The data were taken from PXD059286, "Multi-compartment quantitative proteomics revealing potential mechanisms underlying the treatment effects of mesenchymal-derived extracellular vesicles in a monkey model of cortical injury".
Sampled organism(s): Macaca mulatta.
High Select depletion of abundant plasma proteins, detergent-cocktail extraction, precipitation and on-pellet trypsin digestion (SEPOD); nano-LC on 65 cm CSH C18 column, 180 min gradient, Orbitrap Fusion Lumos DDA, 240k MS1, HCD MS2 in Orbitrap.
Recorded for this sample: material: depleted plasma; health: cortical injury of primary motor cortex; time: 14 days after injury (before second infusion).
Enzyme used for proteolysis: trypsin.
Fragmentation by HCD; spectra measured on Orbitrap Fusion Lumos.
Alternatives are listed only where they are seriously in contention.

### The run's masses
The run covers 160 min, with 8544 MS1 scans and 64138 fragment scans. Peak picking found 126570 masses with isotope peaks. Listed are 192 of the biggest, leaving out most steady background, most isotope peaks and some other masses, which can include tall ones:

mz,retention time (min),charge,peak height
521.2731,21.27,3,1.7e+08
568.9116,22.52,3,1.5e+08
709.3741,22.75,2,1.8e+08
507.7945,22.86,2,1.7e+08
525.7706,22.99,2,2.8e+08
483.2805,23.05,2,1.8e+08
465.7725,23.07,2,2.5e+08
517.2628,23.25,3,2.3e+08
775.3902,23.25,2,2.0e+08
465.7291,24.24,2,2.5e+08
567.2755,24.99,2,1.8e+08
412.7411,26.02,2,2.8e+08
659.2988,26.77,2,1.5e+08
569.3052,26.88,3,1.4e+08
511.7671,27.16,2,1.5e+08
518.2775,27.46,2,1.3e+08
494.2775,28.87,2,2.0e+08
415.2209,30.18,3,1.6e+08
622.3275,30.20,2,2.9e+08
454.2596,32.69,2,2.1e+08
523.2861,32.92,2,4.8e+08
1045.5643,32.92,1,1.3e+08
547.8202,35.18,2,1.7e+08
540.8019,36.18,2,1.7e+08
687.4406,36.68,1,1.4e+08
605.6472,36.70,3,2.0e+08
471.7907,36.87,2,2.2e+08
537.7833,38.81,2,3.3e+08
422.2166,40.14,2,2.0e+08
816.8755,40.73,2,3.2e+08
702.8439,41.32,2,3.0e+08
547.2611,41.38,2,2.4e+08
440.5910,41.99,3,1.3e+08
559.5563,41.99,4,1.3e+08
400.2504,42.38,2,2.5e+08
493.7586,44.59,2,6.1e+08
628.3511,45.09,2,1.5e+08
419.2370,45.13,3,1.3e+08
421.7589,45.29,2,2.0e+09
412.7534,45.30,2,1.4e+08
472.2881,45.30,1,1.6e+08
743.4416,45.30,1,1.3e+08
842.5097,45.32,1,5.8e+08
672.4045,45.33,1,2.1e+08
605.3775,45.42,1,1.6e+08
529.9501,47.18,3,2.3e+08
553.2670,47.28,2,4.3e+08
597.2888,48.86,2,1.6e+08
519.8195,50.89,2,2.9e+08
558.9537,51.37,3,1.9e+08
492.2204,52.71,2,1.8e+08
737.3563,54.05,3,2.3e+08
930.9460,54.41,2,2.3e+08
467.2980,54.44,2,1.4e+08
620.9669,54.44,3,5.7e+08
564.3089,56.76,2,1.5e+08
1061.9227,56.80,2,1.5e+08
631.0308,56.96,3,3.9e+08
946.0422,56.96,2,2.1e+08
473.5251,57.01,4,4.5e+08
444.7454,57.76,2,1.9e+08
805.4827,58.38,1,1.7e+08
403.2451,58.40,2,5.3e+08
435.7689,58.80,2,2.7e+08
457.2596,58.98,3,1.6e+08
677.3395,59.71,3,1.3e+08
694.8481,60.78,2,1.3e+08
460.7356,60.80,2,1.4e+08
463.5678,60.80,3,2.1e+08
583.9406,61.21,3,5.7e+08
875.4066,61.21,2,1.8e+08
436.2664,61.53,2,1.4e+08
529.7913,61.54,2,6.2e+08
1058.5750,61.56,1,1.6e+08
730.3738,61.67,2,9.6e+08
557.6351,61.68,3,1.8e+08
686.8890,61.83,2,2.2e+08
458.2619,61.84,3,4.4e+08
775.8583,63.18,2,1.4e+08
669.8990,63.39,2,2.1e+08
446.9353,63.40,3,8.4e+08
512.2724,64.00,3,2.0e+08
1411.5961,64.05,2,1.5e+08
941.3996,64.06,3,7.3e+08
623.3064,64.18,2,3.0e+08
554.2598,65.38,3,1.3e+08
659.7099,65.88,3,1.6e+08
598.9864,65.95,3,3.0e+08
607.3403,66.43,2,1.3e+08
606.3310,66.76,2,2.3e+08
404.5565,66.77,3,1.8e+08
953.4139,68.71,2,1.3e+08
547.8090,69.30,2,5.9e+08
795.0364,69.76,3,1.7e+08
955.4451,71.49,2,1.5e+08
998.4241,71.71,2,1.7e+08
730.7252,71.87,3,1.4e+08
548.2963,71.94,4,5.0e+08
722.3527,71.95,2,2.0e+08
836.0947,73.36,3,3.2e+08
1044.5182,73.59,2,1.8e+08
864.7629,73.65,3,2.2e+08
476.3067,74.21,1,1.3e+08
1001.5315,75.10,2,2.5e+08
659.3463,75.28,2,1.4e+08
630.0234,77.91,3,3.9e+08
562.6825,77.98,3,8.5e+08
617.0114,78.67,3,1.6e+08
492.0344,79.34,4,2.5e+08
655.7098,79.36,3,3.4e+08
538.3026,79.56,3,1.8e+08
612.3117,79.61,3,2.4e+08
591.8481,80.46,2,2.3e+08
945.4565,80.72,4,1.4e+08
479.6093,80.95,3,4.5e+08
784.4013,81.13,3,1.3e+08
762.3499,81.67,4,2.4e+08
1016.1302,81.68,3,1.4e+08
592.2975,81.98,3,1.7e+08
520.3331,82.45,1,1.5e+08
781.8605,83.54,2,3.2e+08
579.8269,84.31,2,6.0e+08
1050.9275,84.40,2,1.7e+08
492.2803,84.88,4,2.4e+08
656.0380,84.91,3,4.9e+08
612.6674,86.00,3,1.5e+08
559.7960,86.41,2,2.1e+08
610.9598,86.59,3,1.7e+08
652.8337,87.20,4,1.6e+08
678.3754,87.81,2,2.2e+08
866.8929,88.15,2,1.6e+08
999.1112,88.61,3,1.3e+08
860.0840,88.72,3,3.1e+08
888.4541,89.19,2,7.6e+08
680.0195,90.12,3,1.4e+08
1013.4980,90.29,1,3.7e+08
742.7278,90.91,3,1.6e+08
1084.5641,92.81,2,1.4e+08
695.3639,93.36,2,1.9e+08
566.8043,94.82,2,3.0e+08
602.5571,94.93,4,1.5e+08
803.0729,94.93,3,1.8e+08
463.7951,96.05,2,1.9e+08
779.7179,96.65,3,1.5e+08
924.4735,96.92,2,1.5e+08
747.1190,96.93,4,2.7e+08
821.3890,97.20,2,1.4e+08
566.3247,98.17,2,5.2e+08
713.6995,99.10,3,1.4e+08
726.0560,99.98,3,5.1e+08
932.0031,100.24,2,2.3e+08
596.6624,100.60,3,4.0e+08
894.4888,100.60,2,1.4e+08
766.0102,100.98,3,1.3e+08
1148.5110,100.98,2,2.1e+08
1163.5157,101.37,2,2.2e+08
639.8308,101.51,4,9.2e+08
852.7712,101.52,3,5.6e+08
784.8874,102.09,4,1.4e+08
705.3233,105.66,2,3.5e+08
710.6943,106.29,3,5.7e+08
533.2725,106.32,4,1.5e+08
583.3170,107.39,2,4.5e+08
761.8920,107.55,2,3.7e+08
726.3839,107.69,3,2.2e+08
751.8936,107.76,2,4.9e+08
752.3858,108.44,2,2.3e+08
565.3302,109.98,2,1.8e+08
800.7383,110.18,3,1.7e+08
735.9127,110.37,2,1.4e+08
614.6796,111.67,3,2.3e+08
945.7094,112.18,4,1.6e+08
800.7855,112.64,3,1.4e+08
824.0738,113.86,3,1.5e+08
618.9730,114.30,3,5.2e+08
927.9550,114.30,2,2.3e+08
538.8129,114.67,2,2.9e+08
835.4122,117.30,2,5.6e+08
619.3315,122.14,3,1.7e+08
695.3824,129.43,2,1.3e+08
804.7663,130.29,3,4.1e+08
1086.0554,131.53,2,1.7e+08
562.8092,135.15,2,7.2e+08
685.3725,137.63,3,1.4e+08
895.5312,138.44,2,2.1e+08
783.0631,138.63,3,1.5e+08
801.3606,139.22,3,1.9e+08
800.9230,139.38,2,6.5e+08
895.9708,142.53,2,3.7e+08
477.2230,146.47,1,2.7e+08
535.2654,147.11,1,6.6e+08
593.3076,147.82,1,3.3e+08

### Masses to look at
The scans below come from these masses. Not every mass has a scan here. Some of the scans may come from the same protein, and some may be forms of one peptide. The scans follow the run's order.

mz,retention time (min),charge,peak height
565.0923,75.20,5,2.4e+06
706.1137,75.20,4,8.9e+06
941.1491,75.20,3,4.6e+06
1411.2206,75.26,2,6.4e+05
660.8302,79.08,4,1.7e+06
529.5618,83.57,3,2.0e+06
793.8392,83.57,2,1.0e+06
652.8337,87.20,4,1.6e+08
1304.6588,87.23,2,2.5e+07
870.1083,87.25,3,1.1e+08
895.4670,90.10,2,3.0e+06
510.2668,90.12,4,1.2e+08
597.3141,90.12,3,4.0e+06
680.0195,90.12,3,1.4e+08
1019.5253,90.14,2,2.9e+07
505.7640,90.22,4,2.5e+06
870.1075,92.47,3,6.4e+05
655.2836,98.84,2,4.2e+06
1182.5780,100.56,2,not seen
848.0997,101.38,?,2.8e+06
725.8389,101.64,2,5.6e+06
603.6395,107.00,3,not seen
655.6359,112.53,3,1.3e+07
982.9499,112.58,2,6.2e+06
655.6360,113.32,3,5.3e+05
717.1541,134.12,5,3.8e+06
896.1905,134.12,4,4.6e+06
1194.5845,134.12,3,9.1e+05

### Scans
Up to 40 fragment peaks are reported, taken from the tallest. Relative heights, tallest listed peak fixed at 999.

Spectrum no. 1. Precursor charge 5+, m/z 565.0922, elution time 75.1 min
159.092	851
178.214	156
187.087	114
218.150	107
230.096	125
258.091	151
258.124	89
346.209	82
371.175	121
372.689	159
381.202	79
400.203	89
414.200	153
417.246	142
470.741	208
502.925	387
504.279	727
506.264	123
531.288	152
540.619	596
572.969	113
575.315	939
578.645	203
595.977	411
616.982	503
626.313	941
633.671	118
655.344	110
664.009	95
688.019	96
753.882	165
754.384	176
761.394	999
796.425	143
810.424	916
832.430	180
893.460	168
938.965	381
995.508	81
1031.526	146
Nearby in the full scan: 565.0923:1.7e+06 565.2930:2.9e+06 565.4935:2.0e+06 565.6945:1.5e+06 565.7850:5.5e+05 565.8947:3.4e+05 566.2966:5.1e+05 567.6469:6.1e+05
Assigned peaks: 218.15 y2+ +AK | 346.21 y3+ +Q | 417.25 y4+ +A | 504.28 y5+ +S | 575.32 y6+ +A | 761.39 y7+ +W | 381.20 y7++ | 832.43 y8+ +A | 414.20 b7++ | 470.74 b8++ +L | 506.26 b9++ +A | 753.88 b14++ | 502.93 b14+++ | 810.42 b15++ +L | 540.62 b15+++ | 572.97 b16+++ +P | 938.97 b17++ +C(+57.02) | 626.31 b17+++ | 995.51 b18++ +L | 664.01 b18+++ | 372.69 y7-NH3++ | 230.10 internal-PC(+57.02)-CO | 258.09 internal-PC(+57.02) | 258.12 internal-AW | 371.18 internal-LPC(+57.02) | 159.09 immonium W | 754.38 b14++ M+1
Candidates, best first: {"GRQYQGHLAVTTHGLPC(+57.02)LAWASAQAK": "99%"}
From: Prothrombin (EGK_06305, G7NDG8)

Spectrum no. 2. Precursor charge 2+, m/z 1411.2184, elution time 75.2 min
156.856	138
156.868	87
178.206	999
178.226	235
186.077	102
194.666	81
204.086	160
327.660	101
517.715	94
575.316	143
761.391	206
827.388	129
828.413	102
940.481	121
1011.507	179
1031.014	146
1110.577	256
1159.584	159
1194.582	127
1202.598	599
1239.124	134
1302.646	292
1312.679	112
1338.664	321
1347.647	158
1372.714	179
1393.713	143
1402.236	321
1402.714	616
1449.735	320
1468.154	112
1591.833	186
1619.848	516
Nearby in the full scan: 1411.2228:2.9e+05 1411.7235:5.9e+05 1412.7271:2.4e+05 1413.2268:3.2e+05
Assigned peaks: 575.32 y6+ | 761.39 y7+ +W | 1202.60 y11+ | 1372.71 y13+ +GL | 827.39 b7+ | 940.48 b8+ +L | 1011.51 b9+ +A | 1110.58 b10+ +V | 1312.68 b12+ +TT | 1449.74 b13+ +H | 1619.85 b15+ +GL | 1031.01 b19++ | 1159.58 b21++ +WA | 1302.65 b24++ +SAQ | 1194.58 b11-NH3+ | 1402.24 p-H2O++ | 1402.71 p-NH3++
Candidates, best first: {"GRQYQGHLAVTTHGLPC(+57.02)LAWASAQAK": "90%"}
From: Prothrombin (EGK_06305, G7NDG8)

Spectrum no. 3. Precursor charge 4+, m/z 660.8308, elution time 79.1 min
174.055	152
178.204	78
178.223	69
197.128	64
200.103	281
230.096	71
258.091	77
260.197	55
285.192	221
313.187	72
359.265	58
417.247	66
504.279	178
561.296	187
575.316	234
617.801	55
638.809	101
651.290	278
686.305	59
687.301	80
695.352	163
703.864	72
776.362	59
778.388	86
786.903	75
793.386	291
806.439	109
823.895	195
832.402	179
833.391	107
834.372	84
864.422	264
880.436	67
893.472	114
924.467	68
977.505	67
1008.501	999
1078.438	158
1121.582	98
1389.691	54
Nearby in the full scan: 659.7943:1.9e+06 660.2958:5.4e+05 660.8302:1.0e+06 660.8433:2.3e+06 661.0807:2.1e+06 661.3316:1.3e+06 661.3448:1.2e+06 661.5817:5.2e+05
Assigned peaks: 417.25 y4+ | 504.28 y5+ +S | 575.32 y6+ +A | 793.39 y7+ +W(+31.99) | 864.42 y8+ +A | 977.51 y9+ +L | 617.80 y11++ +PC(+57.02) | 703.86 b13++ | 832.40 b15++ +PC(+57.02) | 924.47 b17++ +LA | 776.36 y7-NH3+ | 880.44 b8-NH3+ | 638.81 b12-NH3++ | 1389.69 b13-NH3+ | 695.35 b13-NH3++ | 823.90 b15-NH3++
Candidates, best first: {"QYQGHLAVTTHGLPC(+57.02)LAW(+31.99)ASAQAK": "40%"}
From: Prothrombin (EGK_06305, G7NDG8), if the peptide is right

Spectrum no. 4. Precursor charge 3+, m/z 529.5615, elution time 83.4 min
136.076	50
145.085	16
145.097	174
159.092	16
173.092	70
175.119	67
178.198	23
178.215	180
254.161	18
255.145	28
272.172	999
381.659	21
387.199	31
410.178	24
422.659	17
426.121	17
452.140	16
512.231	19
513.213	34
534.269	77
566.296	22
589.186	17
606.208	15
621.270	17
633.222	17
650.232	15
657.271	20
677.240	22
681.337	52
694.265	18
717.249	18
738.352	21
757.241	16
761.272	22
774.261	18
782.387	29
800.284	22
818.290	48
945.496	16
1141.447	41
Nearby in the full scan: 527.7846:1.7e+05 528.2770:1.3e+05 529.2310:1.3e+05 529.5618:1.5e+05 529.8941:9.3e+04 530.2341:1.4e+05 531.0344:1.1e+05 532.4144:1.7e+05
Assigned peaks: 175.12 y1+ +R | 272.17 y2+ +P | 387.20 y3+ +D | 534.27 y4+ +F | 681.34 y5+ +F | 782.39 y6+ +T | 657.27 y10++ | 173.09 b2+ +TA | 677.24 b6+ | 254.16 y2-H2O+ | 255.15 y2-NH3+ | 145.10 a2+ | 136.08 immonium Y
Candidates, best first: {"TATSEYQTFFDPR + an aluminium ion in place of three protons (+23.958 Da) (site open)": "90%"}
From: Prothrombin (EGK_06305, G7NDG8)

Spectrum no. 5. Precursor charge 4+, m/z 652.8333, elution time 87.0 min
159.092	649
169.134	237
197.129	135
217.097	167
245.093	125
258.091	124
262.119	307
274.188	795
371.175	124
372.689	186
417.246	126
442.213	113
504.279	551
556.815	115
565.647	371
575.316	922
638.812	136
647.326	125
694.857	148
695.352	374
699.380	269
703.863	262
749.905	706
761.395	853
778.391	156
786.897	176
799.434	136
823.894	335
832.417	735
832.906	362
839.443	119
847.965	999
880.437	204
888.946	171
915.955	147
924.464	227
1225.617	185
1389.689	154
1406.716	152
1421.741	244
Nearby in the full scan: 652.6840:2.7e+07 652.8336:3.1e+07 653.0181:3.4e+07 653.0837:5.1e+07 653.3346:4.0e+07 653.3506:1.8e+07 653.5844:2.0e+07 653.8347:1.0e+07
Against scan 2, the neutral mass is about 213.12 Da lighter. Shared peaks include scan 2's y6+ and y7+. Shifted by that mass, divided by the ion's charge: that scan's b15+ to 1406.72 (b13+ here), b19++ to 924.46 (b17++ here).
Assigned peaks: 417.25 y4+ | 504.28 y5+ +S | 575.32 y6+ +A | 761.40 y7+ +W | 647.33 b12++ | 1406.72 b13+ +L | 703.86 b13++ | 888.95 b16++ +PC(+57.02)L | 924.46 b17++ +A | 372.69 y7-NH3++ | 880.44 b8-NH3+ | 638.81 b12-NH3++ | 1389.69 b13-NH3+ | 694.86 b13-H2O++ | 695.35 b13-NH3++ | 823.89 b15-NH3++ | 915.96 b17-NH3++ | 258.09 internal-PC(+57.02) | 371.18 internal-LPC(+57.02) | 442.21 internal-PC(+57.02)LA | 159.09 immonium W
Candidates, best first: {"QYQGHLAVTTHGLPC(+57.02)LAWASAQAK": "90%"}
From: Prothrombin (EGK_06305, G7NDG8)

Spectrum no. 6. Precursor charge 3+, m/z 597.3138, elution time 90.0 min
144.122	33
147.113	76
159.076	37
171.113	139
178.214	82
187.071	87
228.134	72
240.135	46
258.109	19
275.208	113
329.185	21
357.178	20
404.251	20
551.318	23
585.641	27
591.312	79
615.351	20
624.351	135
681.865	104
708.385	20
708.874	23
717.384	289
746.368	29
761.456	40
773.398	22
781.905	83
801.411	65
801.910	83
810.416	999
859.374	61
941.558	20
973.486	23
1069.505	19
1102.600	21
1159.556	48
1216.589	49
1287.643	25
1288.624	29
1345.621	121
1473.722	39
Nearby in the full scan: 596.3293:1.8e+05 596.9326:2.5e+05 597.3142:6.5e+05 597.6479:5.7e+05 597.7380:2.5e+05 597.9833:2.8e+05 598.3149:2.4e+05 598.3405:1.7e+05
Assigned peaks: 147.11 y1+ +K | 275.21 y2+ +K | 404.25 y3+ +E | 551.32 y4+ +F | 761.46 y6+ +PL | 624.35 y10++ | 681.87 y11++ +D | 717.38 y12++ +A | 781.91 y13++ +E | 810.42 y14++ +G | 171.11 b2+ +GL | 228.13 b3+ +G | 357.18 b4+ +E | 615.35 y10-H2O++ | 708.87 y12-NH3++ | 773.40 y13-NH3++ | 801.41 y14-H2O++ | 801.91 y14-NH3++ | 329.19 a4+ | 591.31 p-H2O+++ | 159.08 internal-GE-CO | 187.07 internal-GE | 258.11 internal-GEA
Candidates, best first: {"GLGEADC(+57.02)GLRPLFEKK": "99%"}
From: Prothrombin (EGK_06305, G7NDG8)

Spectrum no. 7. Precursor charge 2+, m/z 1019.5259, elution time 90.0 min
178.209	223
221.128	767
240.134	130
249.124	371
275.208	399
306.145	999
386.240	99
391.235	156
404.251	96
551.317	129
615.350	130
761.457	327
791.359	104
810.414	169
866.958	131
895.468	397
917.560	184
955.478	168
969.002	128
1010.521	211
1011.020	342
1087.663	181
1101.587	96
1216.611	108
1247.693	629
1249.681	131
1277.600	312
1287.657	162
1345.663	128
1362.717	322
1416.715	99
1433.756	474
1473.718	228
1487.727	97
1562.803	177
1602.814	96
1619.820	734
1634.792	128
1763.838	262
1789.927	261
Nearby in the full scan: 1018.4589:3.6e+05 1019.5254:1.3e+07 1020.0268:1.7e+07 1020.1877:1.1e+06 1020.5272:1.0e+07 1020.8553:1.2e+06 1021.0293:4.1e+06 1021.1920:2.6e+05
Relative to scan 6, this peptide measures about 248.12 Da heavier. The two peak together, so the shorter may have broken off the longer in the ion source. Shared peaks include scan 6's y2+, y3+, y4+, y6+ and y14++.
Assigned peaks: 275.21 y2+ +KK | 404.25 y3+ +E | 551.32 y4+ +F | 761.46 y6+ +PL | 917.56 y7+ +R | 1087.66 y9+ +GL | 1247.69 y10+ +C(+57.02) | 1362.72 y11+ +D | 1433.76 y12+ +A | 1562.80 y13+ +E | 1619.82 y14+ +G | 810.41 y14++ | 866.96 y15++ +L | 1789.93 y16+ +G | 895.47 y16++ | 969.00 y17++ +F | 249.12 b2+ +TF | 306.15 b3+ +G | 791.36 b8+ | 1277.60 b12+ | 1487.73 b14+ +PL | 1634.79 b15+ +F | 1763.84 b16+ +E | 386.24 y3-H2O+ | 615.35 y10-H2O++ | 221.13 a2+ | 1010.52 p-H2O++ | 1011.02 p-NH3++
Candidates, best first: {"TFGLGEADC(+57.02)GLRPLFEKK": "99%"}
From: Prothrombin (EGK_06305, G7NDG8)

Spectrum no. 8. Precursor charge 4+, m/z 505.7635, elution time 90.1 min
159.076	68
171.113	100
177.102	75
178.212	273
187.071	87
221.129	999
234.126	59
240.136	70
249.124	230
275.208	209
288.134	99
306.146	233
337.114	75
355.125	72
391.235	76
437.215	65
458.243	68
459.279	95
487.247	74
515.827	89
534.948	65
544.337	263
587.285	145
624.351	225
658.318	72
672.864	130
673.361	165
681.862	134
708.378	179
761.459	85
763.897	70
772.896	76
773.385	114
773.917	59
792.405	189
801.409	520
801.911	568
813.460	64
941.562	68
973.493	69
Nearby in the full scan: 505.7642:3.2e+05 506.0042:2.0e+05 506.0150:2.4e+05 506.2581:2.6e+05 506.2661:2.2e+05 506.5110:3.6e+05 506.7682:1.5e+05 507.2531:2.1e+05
Relative to scan 7, the neutral mass is about 18.01 Da lighter. Shared peaks include scan 7's b2+, b3+, y2+ and y6+. Shifted by that mass, divided by the ion's charge: scan 7's y14++ to 801.41.
Assigned peaks: 275.21 y2+ +KK | 761.46 y6+ | 459.28 y7++ +R | 515.83 y8++ +L | 544.34 y9++ +G | 624.35 y10++ +C(+57.02) | 672.86 y11++ +D(-18.01) | 708.38 y12++ +A | 772.90 y13++ +E | 801.41 y14++ +G | 249.12 b2+ +TF | 306.15 b3+ +G | 763.90 y13-H2O++ | 792.41 y14-H2O++ | 288.13 b3-H2O+ | 458.24 b5-H2O+ | 587.29 b6-H2O+ | 658.32 b7-H2O+ | 221.13 a2+ | 159.08 internal-GE-CO | 171.11 internal-GL | 187.07 internal-GE | 355.13 internal-GEAD(-18.01) | 487.25 internal-C(+57.02)GLR | 673.36 y11++ M+1 | 801.91 y14++ M+1
Candidates, best first: {"TFGLGEAD(-18.01)C(+57.02)GLRPLFEKK": "85%"}
From: Prothrombin (EGK_06305, G7NDG8)

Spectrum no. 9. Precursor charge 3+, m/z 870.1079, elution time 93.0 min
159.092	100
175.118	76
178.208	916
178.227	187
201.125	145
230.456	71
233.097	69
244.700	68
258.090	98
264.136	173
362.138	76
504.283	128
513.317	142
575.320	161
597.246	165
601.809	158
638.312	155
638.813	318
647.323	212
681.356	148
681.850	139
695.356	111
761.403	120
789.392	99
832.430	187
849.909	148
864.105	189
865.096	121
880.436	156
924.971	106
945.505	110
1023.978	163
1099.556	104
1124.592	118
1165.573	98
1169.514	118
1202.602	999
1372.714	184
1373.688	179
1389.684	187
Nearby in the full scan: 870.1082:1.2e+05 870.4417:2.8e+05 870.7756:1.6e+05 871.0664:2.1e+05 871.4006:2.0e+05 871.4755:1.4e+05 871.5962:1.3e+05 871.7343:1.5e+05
The same neutral mass as scan 5, at another charge, but 6 min later. Shared peaks include that scan's b12++, y5+, y6+ and y7+.
Assigned peaks: 504.28 y5+ | 575.32 y6+ +A | 761.40 y7+ +W | 832.43 y8+ +A | 945.51 y9+ +L | 1202.60 y11+ +PC(+57.02) | 601.81 y11++ | 1372.71 y13+ +GL | 1099.56 b10+ | 647.32 b12++ +HG | 201.13 y2-NH3+ | 597.25 b5-NH3+ | 880.44 b8-NH3+ | 638.31 b12-H2O++ | 638.81 b12-NH3++ | 1389.68 b13-NH3+ | 695.36 b13-NH3++ | 264.14 a2+ | 864.11 p-H2O+++ | 159.09 immonium W
Candidates, best first: {"QYQGHLAVTTHGLPC(+57.02)LAWASAQAK": "90%"}
From: Prothrombin (EGK_06305, G7NDG8)

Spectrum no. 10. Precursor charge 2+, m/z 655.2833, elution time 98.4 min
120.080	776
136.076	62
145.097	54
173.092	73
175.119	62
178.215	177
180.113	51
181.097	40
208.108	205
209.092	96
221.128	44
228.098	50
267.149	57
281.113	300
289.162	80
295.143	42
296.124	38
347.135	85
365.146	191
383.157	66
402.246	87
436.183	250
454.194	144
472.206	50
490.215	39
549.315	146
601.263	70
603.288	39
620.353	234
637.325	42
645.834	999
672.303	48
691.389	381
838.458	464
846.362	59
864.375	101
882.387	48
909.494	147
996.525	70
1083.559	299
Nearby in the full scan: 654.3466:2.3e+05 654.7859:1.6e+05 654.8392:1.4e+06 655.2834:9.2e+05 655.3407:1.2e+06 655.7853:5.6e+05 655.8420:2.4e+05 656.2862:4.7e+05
Assigned peaks: 281.11 y2+ +FD | 173.09 b2+ +TA | 490.22 b5+ +TSE | 882.39 b8+ +YQT | 472.21 b5-H2O+ | 864.38 b8-H2O+ | 145.10 a2+ | 120.08 immonium F | 136.08 immonium Y
Candidates, best first: {"TATSEYQTFFD": "80%"}
From: Prothrombin (EGK_06305, G7NDG8), if the peptide is right

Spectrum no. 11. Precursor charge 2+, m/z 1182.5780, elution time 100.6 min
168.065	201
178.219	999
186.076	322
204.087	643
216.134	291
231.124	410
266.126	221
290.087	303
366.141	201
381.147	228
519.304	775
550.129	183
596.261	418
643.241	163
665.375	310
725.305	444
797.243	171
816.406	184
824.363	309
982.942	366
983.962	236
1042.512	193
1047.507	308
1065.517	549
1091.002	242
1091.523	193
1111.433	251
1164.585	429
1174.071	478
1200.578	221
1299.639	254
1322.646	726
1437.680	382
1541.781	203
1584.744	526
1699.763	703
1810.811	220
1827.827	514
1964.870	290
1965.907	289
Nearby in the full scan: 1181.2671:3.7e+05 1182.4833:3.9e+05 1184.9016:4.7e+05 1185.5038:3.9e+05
Assigned peaks: 596.26 y4+ | 725.31 y5+ +E | 824.36 y6+ +V | 1065.52 y8+ +QL | 1164.59 y9+ +V | 1322.65 y11+ +SA | 1437.68 y12+ +D | 1584.74 y13+ +F | 1699.76 y14+ +D | 1827.83 y15+ +Q | 1964.87 y16+ +H | 982.94 y16++ | 665.38 b6+ | 1042.51 b9+ +DFD | 1200.58 b11+ +SA | 1299.64 b12+ +V | 1047.51 y8-H2O+ | 1810.81 y15-NH3+ | 519.30 b5-H2O+ | 1174.07 p-NH3++ | 216.13 internal-SK | 266.13 internal-HQ
Candidates, best first: {"ALSKHQDFDSAVQLVENFC(+57.02)R": "99%"}
From: Prothrombin (EGK_06305, G7NDG8)

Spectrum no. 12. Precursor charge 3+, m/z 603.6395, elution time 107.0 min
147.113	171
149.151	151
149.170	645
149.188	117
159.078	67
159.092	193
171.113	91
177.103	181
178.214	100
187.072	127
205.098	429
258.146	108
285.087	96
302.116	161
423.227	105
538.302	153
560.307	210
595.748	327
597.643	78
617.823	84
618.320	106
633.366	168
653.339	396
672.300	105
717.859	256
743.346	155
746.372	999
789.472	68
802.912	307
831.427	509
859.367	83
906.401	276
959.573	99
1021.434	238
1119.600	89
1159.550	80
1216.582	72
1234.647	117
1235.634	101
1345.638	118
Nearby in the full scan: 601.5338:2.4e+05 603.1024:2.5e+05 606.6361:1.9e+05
Assigned peaks: 147.11 y1+ +K | 423.23 y3+ +FE | 633.37 y5+ +PL | 789.47 y6+ +R | 959.57 y8+ +GL | 1119.60 y9+ +C(+57.02) | 560.31 y9++ | 1234.65 y10+ +D | 617.82 y10++ | 653.34 y11++ +A | 717.86 y12++ +E | 746.37 y13++ +G | 802.91 y14++ +L | 831.43 y15++ +G | 205.10 b2+ +FG | 258.15 y2-H2O+ | 672.30 b7-H2O+ | 1159.55 b11-NH3+ | 177.10 a2+ | 597.64 p-H2O+++ | 159.08 internal-GE-CO | 171.11 internal-GL | 187.07 internal-GE | 618.32 y10++ M+1
Candidates, best first: {"FGLGEADC(+57.02)GLRPLFEK": "99%"}
From: Prothrombin (EGK_06305, G7NDG8)

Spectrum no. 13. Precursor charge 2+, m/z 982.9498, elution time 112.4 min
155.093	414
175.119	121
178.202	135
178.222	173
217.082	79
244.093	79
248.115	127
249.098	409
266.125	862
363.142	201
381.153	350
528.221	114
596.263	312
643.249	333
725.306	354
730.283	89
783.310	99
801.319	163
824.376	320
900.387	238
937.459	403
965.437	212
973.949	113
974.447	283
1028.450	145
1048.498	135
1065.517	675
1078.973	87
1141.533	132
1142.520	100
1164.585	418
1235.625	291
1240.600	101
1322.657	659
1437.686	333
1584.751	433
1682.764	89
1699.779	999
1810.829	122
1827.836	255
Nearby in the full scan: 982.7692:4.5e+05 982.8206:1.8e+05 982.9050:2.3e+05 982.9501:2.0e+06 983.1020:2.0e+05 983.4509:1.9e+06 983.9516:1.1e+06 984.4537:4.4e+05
Against scan 11, this peptide measures about 399.26 Da lighter. Recurring here: scan 11's y6+, y8+, y9+, y11+, y12+, y13+, y14+ and y15+. Shifted by that mass: that scan's b6+ to 266.13 (b2+ here), b9+ to 643.25 (b5+ here), b11+ to 801.32 (b7+ here), b12+ to 900.39 (b8+ here).
Assigned peaks: 175.12 y1+ +R | 596.26 y4+ +NFC(+57.02) | 725.31 y5+ +E | 824.38 y6+ +V | 937.46 y7+ +L | 1065.52 y8+ +Q | 1164.59 y9+ +V | 1235.63 y10+ +A | 1322.66 y11+ +S | 1437.69 y12+ +D | 1584.75 y13+ +F | 1699.78 y14+ +D | 1827.84 y15+ +Q | 266.13 b2+ +HQ | 381.15 b3+ +D | 528.22 b4+ +F | 643.25 b5+ +D | 730.28 b6+ +S | 801.32 b7+ +A | 900.39 b8+ +V | 1028.45 b9+ +Q | 1141.53 b10+ +L | 1240.60 b11+ +V | 1048.50 y8-NH3+ | 1682.76 y14-NH3+ | 248.12 b2-H2O+ | 249.10 b2-NH3+ | 363.14 b3-H2O+ | 783.31 b7-H2O+ | 973.95 p-H2O++ | 974.45 p-NH3++ | 244.09 internal-QD
Candidates, best first: {"HQDFDSAVQLVENFC(+57.02)R": "99%"}
From: Prothrombin (EGK_06305, G7NDG8)

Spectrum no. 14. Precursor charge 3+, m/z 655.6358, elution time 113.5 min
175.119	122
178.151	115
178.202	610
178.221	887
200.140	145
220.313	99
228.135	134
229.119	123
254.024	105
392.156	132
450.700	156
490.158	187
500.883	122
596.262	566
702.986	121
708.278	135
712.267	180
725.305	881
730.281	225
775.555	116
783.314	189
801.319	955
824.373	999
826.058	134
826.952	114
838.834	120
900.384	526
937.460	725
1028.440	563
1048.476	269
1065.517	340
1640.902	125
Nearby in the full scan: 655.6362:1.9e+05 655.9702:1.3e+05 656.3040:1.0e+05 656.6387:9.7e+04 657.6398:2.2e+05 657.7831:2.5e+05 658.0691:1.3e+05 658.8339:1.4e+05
The same neutral mass as scan 13, in a different charge state. The peaks in common include that scan's b8+, b9+, y1+, y4+, y5+, y6+, y7+ and y8+.
Assigned peaks: 175.12 y1+ +R | 596.26 y4+ +NFC(+57.02) | 725.31 y5+ +E | 824.37 y6+ +V | 937.46 y7+ +L | 1065.52 y8+ +Q | 730.28 b6+ | 801.32 b7+ +A | 900.38 b8+ +V | 450.70 b8++ | 1028.44 b9+ +Q | 708.28 y5-NH3+ | 712.27 b6-H2O+ | 783.31 b7-H2O+ | 392.16 b7-H2O++ | 200.14 internal-VQ-CO | 228.14 internal-VQ | 229.12 internal-VE
Candidates, best first: {"HQDFDSAVQLVENFC(+57.02)R": "99%"}
From: Prothrombin (EGK_06305, G7NDG8)

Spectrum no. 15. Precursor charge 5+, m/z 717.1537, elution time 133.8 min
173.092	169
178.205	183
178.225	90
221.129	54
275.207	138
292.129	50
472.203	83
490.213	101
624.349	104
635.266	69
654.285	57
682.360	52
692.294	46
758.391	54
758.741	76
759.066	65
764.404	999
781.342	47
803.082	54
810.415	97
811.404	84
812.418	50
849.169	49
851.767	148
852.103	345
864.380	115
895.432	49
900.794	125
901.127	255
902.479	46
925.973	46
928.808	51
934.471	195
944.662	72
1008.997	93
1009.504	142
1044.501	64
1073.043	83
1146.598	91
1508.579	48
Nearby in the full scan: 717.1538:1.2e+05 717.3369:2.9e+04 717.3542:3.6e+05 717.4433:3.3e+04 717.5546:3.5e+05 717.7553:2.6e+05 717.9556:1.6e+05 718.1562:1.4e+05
Against scan 6, the neutral mass is about 1791.81 Da heavier. The peaks in common include scan 6's y2+, y10++ and y14++.
Assigned peaks: 275.21 y2+ +KK | 624.35 y10++ | 810.42 y14++ | 764.40 y20+++ | 851.77 y22+++ +FD | 900.79 y23+++ +F | 934.47 y24+++ +T | 173.09 b2+ +TA | 490.21 b5+ +TSE | 781.34 b7+ +YQ | 472.20 b5-H2O+ | 635.27 b6-H2O+ | 864.38 b8-H2O+ | 292.13 internal-YQ | 852.10 y22+++ M+1 | 901.13 y23+++ M+1
Candidates, best first: {"TATSEYQTFFDPRTFGLGEADC(+57.02)GLRPLFEKK": "90%"}
From: Prothrombin (EGK_06305, G7NDG8)

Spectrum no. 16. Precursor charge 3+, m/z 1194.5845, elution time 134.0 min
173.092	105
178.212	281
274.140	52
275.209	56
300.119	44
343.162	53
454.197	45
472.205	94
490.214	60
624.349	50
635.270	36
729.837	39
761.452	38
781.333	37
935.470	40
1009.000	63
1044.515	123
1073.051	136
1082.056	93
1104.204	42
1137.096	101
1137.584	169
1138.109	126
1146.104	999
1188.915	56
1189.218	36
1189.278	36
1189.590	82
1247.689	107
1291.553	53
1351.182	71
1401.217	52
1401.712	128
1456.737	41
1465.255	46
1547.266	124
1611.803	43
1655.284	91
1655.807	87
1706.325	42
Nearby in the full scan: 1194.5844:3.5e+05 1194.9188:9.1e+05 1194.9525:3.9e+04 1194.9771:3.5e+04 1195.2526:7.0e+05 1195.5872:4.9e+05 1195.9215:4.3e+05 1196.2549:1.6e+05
Same neutral mass as scan 15, at another charge and at about the same time. Shared peaks include scan 15's b2+, b5+, b7+, y2+ and y10++.
Assigned peaks: 275.21 y2+ +KK | 761.45 y6+ | 1247.69 y10+ | 624.35 y10++ | 1146.10 y20++ | 1401.22 y24++ | 1465.26 y25++ +Q | 173.09 b2+ +TA | 274.14 b3+ +T | 490.21 b5+ +SE | 781.33 b7+ +YQ | 1291.55 b11+ | 1137.10 y20-H2O++ | 1137.58 y20-NH3++ | 1456.74 y25-NH3++ | 343.16 b4-H2O+ | 472.21 b5-H2O+ | 635.27 b6-H2O+ | 1188.92 p-NH3+++ | 1401.71 y24++ M+1
Candidates, best first: {"TATSEYQTFFDPRTFGLGEADC(+57.02)GLRPLFEKK": "90%"}
From: Prothrombin (EGK_06305, G7NDG8)

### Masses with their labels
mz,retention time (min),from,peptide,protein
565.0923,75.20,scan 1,GRQYQGHLAVTTHGLPC(+57.02)LAWASAQAK,Prothrombin (G7NDG8)
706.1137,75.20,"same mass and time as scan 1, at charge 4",GRQYQGHLAVTTHGLPC(+57.02)LAWASAQAK,Prothrombin (G7NDG8)
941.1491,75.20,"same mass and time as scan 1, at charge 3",GRQYQGHLAVTTHGLPC(+57.02)LAWASAQAK,Prothrombin (G7NDG8)
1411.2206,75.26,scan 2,GRQYQGHLAVTTHGLPC(+57.02)LAWASAQAK,Prothrombin (G7NDG8)
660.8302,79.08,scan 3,QYQGHLAVTTHGLPC(+57.02)LAW(+31.99)ASAQAK (only a guess),"Prothrombin (G7NDG8), if the peptide is right"
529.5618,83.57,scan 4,"TATSEYQTFFDPR, carrying an aluminium ion in place of three protons (+23.958 Da) at an undetermined site",Prothrombin (G7NDG8)
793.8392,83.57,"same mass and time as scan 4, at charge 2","TATSEYQTFFDPR plus an aluminium ion in place of three protons (+23.958 Da), site not determined",Prothrombin (G7NDG8)
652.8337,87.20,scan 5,QYQGHLAVTTHGLPC(+57.02)LAWASAQAK,Prothrombin (G7NDG8)
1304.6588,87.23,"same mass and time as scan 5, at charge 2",QYQGHLAVTTHGLPC(+57.02)LAWASAQAK,Prothrombin (G7NDG8)
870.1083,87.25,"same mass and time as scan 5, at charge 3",QYQGHLAVTTHGLPC(+57.02)LAWASAQAK,Prothrombin (G7NDG8)
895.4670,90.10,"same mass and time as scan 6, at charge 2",GLGEADC(+57.02)GLRPLFEKK,Prothrombin (G7NDG8)
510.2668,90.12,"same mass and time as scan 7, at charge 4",TFGLGEADC(+57.02)GLRPLFEKK,Prothrombin (G7NDG8)
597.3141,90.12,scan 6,GLGEADC(+57.02)GLRPLFEKK,Prothrombin (G7NDG8)
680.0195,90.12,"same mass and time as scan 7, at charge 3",TFGLGEADC(+57.02)GLRPLFEKK,Prothrombin (G7NDG8)
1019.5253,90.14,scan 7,TFGLGEADC(+57.02)GLRPLFEKK,Prothrombin (G7NDG8)
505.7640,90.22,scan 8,TFGLGEAD(-18.01)C(+57.02)GLRPLFEKK,Prothrombin (G7NDG8)
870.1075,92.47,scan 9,QYQGHLAVTTHGLPC(+57.02)LAWASAQAK,Prothrombin (G7NDG8)
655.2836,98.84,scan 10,TATSEYQTFFD (uncertain),"Prothrombin (G7NDG8), if the peptide is right"
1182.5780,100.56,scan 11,ALSKHQDFDSAVQLVENFC(+57.02)R,Prothrombin (G7NDG8)
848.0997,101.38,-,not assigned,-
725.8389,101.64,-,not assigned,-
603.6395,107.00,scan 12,FGLGEADC(+57.02)GLRPLFEK,Prothrombin (G7NDG8)
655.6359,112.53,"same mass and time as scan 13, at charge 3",HQDFDSAVQLVENFC(+57.02)R,Prothrombin (G7NDG8)
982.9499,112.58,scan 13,HQDFDSAVQLVENFC(+57.02)R,Prothrombin (G7NDG8)
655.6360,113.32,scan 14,HQDFDSAVQLVENFC(+57.02)R,Prothrombin (G7NDG8)
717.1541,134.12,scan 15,TATSEYQTFFDPRTFGLGEADC(+57.02)GLRPLFEKK,Prothrombin (G7NDG8)
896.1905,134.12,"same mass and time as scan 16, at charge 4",TATSEYQTFFDPRTFGLGEADC(+57.02)GLRPLFEKK,Prothrombin (G7NDG8)
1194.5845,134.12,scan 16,TATSEYQTFFDPRTFGLGEADC(+57.02)GLRPLFEKK,Prothrombin (G7NDG8)

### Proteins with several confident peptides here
- Scans 1, 2, 4, 5, 6, 7, 8, 9, 11, 12, 13, 14, 15 and 16: 9 peptides of Prothrombin (EGK_06305, G7NDG8). These scans cover residues 216-261 and 313-343 of its 620 residues. Scans 3 and 10 may belong here too.